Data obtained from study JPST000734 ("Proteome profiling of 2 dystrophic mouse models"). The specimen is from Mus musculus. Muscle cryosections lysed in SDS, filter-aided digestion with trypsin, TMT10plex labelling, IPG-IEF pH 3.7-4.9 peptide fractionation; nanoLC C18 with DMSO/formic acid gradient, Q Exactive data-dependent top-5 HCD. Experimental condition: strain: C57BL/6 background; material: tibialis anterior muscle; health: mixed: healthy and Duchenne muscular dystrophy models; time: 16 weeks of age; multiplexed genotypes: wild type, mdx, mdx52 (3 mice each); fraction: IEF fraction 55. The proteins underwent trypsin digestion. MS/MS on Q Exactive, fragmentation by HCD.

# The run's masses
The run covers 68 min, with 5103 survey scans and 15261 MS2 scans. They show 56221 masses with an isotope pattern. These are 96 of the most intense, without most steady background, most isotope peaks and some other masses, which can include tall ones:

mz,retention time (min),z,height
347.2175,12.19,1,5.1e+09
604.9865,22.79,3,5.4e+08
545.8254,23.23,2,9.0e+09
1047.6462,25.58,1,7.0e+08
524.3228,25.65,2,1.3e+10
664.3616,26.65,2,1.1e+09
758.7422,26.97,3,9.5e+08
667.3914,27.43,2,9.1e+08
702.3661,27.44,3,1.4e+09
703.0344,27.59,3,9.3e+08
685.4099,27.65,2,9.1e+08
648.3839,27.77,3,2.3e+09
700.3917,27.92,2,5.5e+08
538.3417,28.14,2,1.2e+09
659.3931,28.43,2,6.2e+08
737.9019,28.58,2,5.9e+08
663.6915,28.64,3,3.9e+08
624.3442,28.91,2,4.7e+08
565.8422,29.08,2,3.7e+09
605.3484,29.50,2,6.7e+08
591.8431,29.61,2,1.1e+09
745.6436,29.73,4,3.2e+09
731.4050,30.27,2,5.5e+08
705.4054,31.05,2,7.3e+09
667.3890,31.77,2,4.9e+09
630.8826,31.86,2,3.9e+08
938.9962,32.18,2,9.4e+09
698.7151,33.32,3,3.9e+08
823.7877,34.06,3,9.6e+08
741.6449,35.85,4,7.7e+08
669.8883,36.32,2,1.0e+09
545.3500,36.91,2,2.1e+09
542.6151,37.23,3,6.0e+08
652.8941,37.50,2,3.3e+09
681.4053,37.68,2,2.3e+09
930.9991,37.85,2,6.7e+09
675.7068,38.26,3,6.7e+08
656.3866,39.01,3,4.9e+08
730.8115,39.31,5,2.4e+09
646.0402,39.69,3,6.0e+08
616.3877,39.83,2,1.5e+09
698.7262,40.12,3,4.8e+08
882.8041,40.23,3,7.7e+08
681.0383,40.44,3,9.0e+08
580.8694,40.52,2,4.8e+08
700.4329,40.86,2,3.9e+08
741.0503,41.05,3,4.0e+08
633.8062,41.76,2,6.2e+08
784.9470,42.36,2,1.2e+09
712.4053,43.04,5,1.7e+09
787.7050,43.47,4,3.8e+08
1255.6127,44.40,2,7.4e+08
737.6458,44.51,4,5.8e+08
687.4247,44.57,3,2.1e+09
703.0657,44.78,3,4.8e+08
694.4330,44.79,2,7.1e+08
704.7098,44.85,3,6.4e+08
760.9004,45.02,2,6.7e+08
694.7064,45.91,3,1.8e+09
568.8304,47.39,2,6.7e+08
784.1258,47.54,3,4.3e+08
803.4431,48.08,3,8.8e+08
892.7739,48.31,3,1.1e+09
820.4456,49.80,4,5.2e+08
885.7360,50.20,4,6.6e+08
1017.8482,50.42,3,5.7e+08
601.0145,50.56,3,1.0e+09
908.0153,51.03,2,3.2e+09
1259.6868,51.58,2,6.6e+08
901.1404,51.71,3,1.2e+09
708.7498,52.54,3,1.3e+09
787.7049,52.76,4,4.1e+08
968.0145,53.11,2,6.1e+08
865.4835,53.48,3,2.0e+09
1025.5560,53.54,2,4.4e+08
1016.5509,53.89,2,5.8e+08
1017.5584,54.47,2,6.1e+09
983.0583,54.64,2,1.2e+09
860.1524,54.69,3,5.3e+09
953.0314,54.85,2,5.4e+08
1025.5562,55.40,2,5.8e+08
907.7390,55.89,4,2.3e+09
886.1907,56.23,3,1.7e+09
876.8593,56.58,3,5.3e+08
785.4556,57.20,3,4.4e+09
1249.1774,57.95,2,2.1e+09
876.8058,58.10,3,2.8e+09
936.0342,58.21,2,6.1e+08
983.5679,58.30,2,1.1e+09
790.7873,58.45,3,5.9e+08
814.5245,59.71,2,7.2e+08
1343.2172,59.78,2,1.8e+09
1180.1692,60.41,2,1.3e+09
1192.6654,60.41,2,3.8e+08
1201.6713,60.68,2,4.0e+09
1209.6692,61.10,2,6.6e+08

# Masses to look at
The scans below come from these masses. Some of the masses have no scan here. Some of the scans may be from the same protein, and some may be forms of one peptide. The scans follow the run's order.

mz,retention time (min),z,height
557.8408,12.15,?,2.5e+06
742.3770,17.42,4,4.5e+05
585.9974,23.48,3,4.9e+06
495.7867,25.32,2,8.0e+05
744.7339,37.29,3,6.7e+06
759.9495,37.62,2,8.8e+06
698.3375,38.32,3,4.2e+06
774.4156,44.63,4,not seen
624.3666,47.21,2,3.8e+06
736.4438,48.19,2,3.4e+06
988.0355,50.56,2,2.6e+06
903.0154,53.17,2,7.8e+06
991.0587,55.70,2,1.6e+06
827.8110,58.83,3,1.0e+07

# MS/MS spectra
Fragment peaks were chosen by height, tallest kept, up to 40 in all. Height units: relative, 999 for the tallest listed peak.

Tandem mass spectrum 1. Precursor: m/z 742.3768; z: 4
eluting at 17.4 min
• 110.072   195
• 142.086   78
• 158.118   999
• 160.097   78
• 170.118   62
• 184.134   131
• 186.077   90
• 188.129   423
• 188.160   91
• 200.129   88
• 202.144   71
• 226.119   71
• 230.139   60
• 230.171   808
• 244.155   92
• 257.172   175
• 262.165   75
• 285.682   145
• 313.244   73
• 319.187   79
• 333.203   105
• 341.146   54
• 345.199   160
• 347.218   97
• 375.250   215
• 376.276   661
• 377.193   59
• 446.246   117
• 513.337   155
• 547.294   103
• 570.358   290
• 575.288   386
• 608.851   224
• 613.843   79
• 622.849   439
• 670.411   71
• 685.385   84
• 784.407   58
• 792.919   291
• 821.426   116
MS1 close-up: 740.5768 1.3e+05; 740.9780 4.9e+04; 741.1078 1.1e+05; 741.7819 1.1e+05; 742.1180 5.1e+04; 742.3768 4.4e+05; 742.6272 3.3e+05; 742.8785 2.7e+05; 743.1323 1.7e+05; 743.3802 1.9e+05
Best hit: (tmt)-DTEPQSK(tmt)PQDGPNSNNNDGHK(tmt)
Confidence: 0.99
Also possible: none
Protein: Rho GTPase-activating protein 24 (Arhgap24, Q8C4V1)
Fragment assignments:
110.072: imm. H
226.119: int. PQ
230.171: intact tag
257.172: y2^2
285.682: y3^2
341.146: int. PQD
345.199: b1
376.276: y1
446.246: b2
513.337: y2
547.294: a3
570.358: y3
575.288: b3
613.843: b7-18^2
622.849: b7^2
670.411: int. PQSK(tmt)
685.385: y4
784.407: b10-17^2
792.919: b10^2
821.426: b11^2

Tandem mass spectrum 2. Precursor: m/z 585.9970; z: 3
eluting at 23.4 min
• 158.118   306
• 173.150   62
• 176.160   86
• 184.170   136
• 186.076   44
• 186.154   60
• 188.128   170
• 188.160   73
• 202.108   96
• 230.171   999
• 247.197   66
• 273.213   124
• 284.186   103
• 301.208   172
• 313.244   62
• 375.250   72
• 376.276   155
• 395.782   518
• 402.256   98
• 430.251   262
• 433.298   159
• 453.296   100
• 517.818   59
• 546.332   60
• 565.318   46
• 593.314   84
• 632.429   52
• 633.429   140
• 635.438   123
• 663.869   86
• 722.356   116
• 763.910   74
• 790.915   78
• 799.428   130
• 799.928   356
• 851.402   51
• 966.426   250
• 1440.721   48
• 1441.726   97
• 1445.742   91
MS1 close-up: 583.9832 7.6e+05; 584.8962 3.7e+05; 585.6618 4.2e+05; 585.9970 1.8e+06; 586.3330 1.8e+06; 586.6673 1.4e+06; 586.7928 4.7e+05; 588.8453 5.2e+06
Best hit: (tmt)-AEYEEDK(tmt)GK(tmt)
Confidence: 0.99
Also possible: none
Protein: Nebulin (Neb, A0A571BF58)
Fragment assignments:
230.171: intact tag
273.213: a1
301.208: b1
376.276: y1
395.782: y3^2
402.256: a2
430.251: b2
433.298: y2
453.296: y4^2
517.818: y5^2
565.318: a3
593.314: b3
663.869: y7^2
722.356: b4
851.402: b5
966.426: b6

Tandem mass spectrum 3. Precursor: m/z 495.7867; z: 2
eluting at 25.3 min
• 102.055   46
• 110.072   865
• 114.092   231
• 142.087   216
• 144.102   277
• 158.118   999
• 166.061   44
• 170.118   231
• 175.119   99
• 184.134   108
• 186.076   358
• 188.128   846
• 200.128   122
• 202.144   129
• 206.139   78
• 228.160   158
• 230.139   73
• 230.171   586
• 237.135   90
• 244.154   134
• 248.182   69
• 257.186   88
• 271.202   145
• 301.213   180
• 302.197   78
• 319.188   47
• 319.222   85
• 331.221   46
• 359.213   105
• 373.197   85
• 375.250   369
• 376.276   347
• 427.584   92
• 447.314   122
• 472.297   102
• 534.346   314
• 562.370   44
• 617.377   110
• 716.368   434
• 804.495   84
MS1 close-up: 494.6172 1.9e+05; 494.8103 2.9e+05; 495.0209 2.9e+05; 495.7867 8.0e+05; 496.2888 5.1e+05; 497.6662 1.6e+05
Best hit: no confident match

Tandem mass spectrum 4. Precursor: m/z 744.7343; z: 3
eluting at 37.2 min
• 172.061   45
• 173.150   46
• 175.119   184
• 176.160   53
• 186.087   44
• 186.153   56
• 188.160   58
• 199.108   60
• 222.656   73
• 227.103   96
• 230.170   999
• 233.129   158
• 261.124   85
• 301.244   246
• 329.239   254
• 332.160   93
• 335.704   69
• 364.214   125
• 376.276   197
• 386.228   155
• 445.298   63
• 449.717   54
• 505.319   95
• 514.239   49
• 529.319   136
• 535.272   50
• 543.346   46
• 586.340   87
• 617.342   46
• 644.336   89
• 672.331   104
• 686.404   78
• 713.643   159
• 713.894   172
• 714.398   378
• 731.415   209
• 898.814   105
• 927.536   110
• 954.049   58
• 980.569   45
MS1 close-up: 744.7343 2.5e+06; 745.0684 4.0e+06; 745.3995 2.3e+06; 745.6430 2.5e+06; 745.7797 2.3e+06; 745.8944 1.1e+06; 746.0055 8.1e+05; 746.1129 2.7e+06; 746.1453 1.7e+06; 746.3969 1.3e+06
Best hit: (tmt)-AK(succ)GQPYAITSDTPELRR
Confidence: 0.40
Also possible: none
Protein: Nebulin (Neb, A0A571BF58), if the peptide is right
Fragment assignments:
175.119: y1
222.656: y3^2
230.170: intact tag
332.160: int. PYA
335.704: y5^2
386.228: y6^2
529.319: b2
586.340: b3
686.404: a4
714.398: b4

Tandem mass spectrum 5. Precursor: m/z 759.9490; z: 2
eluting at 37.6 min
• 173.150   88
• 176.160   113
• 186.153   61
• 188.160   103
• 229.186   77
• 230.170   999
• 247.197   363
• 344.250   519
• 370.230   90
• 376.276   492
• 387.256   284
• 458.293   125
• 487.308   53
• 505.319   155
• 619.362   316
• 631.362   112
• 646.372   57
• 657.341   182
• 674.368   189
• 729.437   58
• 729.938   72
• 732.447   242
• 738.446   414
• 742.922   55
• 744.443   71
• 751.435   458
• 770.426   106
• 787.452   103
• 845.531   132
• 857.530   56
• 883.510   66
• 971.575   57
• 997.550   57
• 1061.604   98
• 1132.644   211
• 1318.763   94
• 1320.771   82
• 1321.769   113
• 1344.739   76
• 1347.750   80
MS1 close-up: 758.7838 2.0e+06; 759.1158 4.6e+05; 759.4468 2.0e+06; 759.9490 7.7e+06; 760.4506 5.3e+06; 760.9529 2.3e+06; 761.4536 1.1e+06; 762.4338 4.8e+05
Best hit: (tmt)-R(cit)ASEILNEK(tmt)
Confidence: 0.90
Also possible: none
Protein: Nebulin (Neb, A0A571BF58)
Fragment assignments:
230.170: intact tag
376.276: y1
387.256: b1
458.293: b2
487.308: y2-18
505.319: y2
619.362: y3
646.372: a4
657.341: b4-17
674.368: b4
732.447: y4
751.435: p-17^2
770.426: b5-17
787.452: b5
845.531: y5
883.510: b6-17
997.550: b7-17
1061.604: y7
1132.644: y8

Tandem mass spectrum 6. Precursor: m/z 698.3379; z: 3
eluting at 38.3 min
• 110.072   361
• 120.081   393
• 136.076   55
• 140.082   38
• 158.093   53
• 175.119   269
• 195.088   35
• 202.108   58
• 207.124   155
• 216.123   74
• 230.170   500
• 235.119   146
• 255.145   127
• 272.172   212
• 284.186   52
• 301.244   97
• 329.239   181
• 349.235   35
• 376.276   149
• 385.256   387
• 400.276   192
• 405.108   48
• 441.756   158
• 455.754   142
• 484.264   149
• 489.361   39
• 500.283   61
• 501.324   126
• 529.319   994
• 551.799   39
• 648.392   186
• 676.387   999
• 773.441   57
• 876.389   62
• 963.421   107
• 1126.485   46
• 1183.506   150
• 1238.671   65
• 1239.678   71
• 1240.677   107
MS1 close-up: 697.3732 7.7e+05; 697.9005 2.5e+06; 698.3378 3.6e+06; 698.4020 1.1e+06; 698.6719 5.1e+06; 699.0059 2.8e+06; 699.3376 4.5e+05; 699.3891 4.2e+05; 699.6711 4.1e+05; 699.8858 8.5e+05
Best hit: (tmt)-VAEFPHGYSSC(cam)EDIPR
Confidence: 0.99
Also possible: none
Protein: Peroxidasin homolog (Pxdn, Q3UQ28)
Fragment assignments:
110.072: imm. H
120.081: imm. F
136.076: imm. Y
158.093: y1-17
175.119: y1
195.088: int. HG
207.124: int. PH-28
230.170: intact tag
235.119: int. PH
255.145: y2-17
272.172: y2
301.244: a1
329.239: b1
385.256: y3
400.276: b2
405.108: int. C(cam)ED
455.754: b6^2
484.264: b7^2
500.283: y4
501.324: a3
529.319: b3
648.392: a4
676.387: b4
773.441: b5
876.389: y7
963.421: y8
1126.485: y9
1183.506: y10

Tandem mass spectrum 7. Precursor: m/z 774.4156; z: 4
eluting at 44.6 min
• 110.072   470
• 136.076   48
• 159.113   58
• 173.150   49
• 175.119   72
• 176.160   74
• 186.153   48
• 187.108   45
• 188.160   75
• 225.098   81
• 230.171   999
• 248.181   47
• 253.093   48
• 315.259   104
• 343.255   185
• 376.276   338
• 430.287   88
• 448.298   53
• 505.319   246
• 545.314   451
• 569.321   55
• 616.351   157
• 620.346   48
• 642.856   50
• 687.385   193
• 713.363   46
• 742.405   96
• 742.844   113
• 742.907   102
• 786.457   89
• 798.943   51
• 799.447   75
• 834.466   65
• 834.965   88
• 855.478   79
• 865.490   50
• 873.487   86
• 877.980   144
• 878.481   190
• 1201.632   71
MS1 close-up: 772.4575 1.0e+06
Best hit: (tmt)-ISN(deam)AAVSVNDHSALAQFC(cam)K(tmt)DEK(tmt) with an M+2 precursor
Confidence: 0.90
Also possible: none
Protein: Trifunctional purine biosynthetic protein adenosine-3 (Gart, Q64737)
Fragment assignments:
110.072: imm. H
159.113: int. VS-28
187.108: int. VS
225.098: int. HS
230.171: intact tag
253.093: int. DH
315.259: a1
343.255: b1
376.276: y1
430.287: b2
505.319: y2
545.314: b3
569.321: y5^2
616.351: b4
620.346: y3
642.856: y6^2
687.385: b5
713.363: b12^2
742.405: y8^2
742.907: y8^2+i
786.457: b6
798.943: y9^2
799.447: y9^2+i
834.466: y10^2
834.965: y10^2+i
855.478: b7-18
873.487: b7
877.980: y11^2
878.481: y11^2+i
1201.632: b10

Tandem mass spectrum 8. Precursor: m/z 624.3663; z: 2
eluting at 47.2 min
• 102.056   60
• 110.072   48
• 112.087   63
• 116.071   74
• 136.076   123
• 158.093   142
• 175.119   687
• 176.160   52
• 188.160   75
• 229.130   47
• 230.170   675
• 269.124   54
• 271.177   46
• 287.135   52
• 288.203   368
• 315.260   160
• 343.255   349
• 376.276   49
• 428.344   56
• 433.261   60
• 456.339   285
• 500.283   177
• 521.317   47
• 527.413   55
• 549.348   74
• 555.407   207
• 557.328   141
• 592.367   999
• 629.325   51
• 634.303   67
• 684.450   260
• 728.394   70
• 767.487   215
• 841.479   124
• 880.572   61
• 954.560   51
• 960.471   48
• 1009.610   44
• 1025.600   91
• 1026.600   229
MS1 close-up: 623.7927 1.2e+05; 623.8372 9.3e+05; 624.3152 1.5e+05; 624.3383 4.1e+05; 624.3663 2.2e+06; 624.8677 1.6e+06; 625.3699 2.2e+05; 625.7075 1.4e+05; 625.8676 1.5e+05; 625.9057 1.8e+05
Best hit: (tmt)-LIVEM(ox)LER
Confidence: 0.99
Also possible: none
Protein: Microtubule-actin cross-linking factor 1, isoforms 1/2/3/4 (Macf1, Q9QXZ0)
Fragment assignments:
102.056: imm. E
112.087: imm. R-17
158.093: y1-17
175.119: y1
230.170: intact tag
287.135: y2-17
315.260: a1
343.255: b1
428.344: a2
456.339: b2
500.283: y4-64
527.413: a3
555.407: b3
592.367: p-64^2
629.325: y5-64
684.450: b4
728.394: y6-64
767.487: b5-64
841.479: y7-64
880.572: b6-64
1009.610: b7-64

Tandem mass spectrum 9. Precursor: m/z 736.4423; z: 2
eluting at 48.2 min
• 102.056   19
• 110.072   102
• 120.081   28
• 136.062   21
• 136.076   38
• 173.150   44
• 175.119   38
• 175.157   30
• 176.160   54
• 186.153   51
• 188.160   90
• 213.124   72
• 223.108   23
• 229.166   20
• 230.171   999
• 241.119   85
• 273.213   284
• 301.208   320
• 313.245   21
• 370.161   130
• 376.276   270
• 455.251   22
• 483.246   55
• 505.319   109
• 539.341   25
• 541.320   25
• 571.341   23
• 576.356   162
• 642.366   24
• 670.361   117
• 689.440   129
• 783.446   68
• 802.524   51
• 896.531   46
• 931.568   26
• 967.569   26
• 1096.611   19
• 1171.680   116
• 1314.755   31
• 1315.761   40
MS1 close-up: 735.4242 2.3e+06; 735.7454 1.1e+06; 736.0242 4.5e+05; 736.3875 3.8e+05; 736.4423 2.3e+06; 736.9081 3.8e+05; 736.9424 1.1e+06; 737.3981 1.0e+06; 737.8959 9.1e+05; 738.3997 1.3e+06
Best hit: (tmt)-APE(me)EILAEK(tmt)
Confidence: 0.90
Also possible: none
Protein: Carboxylesterase 1C (Ces1c, P23953) (or a close relative)
Fragment assignments:
102.056: imm. E
213.124: int. PE(me)-28
223.108: int. PE(me)-18
230.171: intact tag
241.119: int. PE(me)
273.213: a1
301.208: b1
370.161: int. PE(me)E
376.276: y1
483.246: int. PE(me)EI
505.319: y2
541.320: b3
576.356: y3
642.366: a4
670.361: b4
689.440: y4
783.446: b5
802.524: y5
896.531: b6
931.568: y6
967.569: b7
1096.611: b8
1171.680: y8

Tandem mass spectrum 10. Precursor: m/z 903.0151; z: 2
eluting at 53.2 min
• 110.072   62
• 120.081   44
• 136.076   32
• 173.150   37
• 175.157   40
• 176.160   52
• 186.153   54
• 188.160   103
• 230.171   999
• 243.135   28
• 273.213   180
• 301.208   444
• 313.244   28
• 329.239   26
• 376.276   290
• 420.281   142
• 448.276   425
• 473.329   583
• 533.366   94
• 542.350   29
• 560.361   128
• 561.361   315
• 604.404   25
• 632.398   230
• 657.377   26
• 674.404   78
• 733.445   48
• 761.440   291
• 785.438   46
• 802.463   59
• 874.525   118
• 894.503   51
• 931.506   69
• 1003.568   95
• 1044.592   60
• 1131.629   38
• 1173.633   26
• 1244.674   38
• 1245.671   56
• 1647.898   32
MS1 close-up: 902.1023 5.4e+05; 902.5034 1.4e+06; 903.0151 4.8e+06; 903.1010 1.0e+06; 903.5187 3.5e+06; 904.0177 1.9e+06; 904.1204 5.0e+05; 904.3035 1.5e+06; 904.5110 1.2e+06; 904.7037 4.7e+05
Best hit: (tmt)-AFLAELEQNSPK(tmt)
Confidence: 0.99
Also possible: none
Protein: Microtubule-actin cross-linking factor 1, isoforms 1/2/3/4 (Macf1, Q9QXZ0)
Fragment assignments:
120.081: imm. F
230.171: intact tag
243.135: int. EL
273.213: a1
301.208: b1
376.276: y1
420.281: a2
448.276: b2
473.329: y2
533.366: a3
542.350: y3-18
560.361: y3
561.361: b3
604.404: a4
632.398: b4
657.377: y4-17
674.404: y4
733.445: a5
761.440: b5
785.438: y5-17
802.463: y5
874.525: b6
894.503: p-17^2
931.506: y6
1003.568: b7
1044.592: y7
1131.629: b8
1173.633: y8
1244.674: y9
1245.671: b9

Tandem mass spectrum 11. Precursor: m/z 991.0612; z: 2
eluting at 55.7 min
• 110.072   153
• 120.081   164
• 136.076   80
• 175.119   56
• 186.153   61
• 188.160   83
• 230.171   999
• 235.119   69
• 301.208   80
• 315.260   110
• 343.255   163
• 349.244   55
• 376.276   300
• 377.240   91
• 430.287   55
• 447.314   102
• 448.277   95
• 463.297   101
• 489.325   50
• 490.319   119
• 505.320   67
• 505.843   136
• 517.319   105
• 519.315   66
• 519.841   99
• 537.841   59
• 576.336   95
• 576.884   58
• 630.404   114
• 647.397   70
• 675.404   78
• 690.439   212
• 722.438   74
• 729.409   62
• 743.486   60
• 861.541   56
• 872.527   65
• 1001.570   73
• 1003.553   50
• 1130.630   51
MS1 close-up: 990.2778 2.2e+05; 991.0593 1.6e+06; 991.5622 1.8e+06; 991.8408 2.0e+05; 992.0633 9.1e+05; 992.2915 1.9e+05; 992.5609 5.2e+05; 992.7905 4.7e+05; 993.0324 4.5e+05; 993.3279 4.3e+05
Best hit: (tmt)-FAAGVAEQFAIAEAK(tmt)
Confidence: 0.99
Also possible: none
Protein: Protein FAM131A (Fam131a, Q8BWU3)
Fragment assignments:
120.081: imm. F
230.171: intact tag
349.244: a1
376.276: y1
377.240: b1
430.287: y2-17
447.314: y2
448.277: b2
519.315: b3
576.336: b4
647.397: y4
675.404: b5

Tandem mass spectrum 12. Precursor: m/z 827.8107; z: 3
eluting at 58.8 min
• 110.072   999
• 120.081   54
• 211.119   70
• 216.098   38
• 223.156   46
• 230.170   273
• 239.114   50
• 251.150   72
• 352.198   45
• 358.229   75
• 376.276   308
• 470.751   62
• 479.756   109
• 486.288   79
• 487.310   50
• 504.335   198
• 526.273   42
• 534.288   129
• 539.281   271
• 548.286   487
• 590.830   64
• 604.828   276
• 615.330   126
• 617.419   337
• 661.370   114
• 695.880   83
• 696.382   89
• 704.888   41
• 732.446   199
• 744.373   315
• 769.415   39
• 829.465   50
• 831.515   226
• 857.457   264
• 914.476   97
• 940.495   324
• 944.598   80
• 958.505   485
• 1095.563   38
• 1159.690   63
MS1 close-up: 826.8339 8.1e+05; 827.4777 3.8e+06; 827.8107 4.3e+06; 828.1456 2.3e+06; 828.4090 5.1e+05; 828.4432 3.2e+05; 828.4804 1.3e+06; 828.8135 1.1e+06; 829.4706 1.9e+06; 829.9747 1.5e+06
Best hit: (tmt)-QQEEITHLLSQIVDLQK(tmt) with an M+1 precursor
Confidence: 0.99
Also possible: none
Protein: Trafficking kinesin-binding protein 1 (Trak1, Q6PD31)
Fragment assignments:
110.072: imm. H
211.119: int. TH-28
216.098: int. SQ
223.156: int. HL-28
230.170: intact tag
239.114: int. TH
251.150: int. HL
352.198: int. ITH
358.229: b1
376.276: y1
486.288: b2
487.310: y2-17
504.335: y2
539.281: b7-18^2
548.286: b7^2
604.828: b8^2
615.330: b3
617.419: y3
661.370: b9^2
695.880: b10-18^2
696.382: b10-18^2+i
704.888: b10^2
732.446: y4
744.373: b4
829.465: a5
831.515: y5
857.457: b5
940.495: b6-18
944.598: y6
958.505: b6
1095.563: b7
1159.690: y8

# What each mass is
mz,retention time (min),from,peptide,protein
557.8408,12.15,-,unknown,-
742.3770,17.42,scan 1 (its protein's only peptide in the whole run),(tmt)-DTEPQSK(tmt)PQDGPNSNNNDGHK(tmt),Arhgap24 (rests on one peptide)
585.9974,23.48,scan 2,(tmt)-AEYEEDK(tmt)GK(tmt),Neb
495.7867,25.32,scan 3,unknown,-
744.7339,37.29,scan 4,(tmt)-AK(succ)GQPYAITSDTPELRR (only a guess),"Neb, if the peptide is right"
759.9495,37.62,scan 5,(tmt)-R(cit)ASEILNEK(tmt),Neb
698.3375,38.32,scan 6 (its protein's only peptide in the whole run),(tmt)-VAEFPHGYSSC(cam)EDIPR,Pxdn (rests on one peptide)
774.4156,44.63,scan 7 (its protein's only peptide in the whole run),(tmt)-ISN(deam)AAVSVNDHSALAQFC(cam)K(tmt)DEK(tmt) with an M+2 precursor,Gart (rests on one peptide)
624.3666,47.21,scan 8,(tmt)-LIVEM(ox)LER,Macf1
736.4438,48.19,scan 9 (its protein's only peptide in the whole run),(tmt)-APE(me)EILAEK(tmt),Ces1c (or a close relative) (rests on one peptide)
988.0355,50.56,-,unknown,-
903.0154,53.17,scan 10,(tmt)-AFLAELEQNSPK(tmt),Macf1
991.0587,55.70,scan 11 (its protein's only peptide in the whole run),(tmt)-FAAGVAEQFAIAEAK(tmt),Fam131a (rests on one peptide)
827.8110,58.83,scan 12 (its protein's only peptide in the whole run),(tmt)-QQEEITHLLSQIVDLQK(tmt) with an M+1 precursor,Trak1 (rests on one peptide)

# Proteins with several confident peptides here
- Scans 2 and 5: 2 peptides of Nebulin (Neb, A0A571BF58). These scans cover residues 702-710 and 969-977 of its 7523 residues. Scan 4 may belong here too.
- Scans 8 and 10: 2 peptides of Microtubule-actin cross-linking factor 1, isoforms 1/2/3/4 (Macf1, Q9QXZ0). These scans cover residues 408-415 and 4474-4485 of its 7354 residues.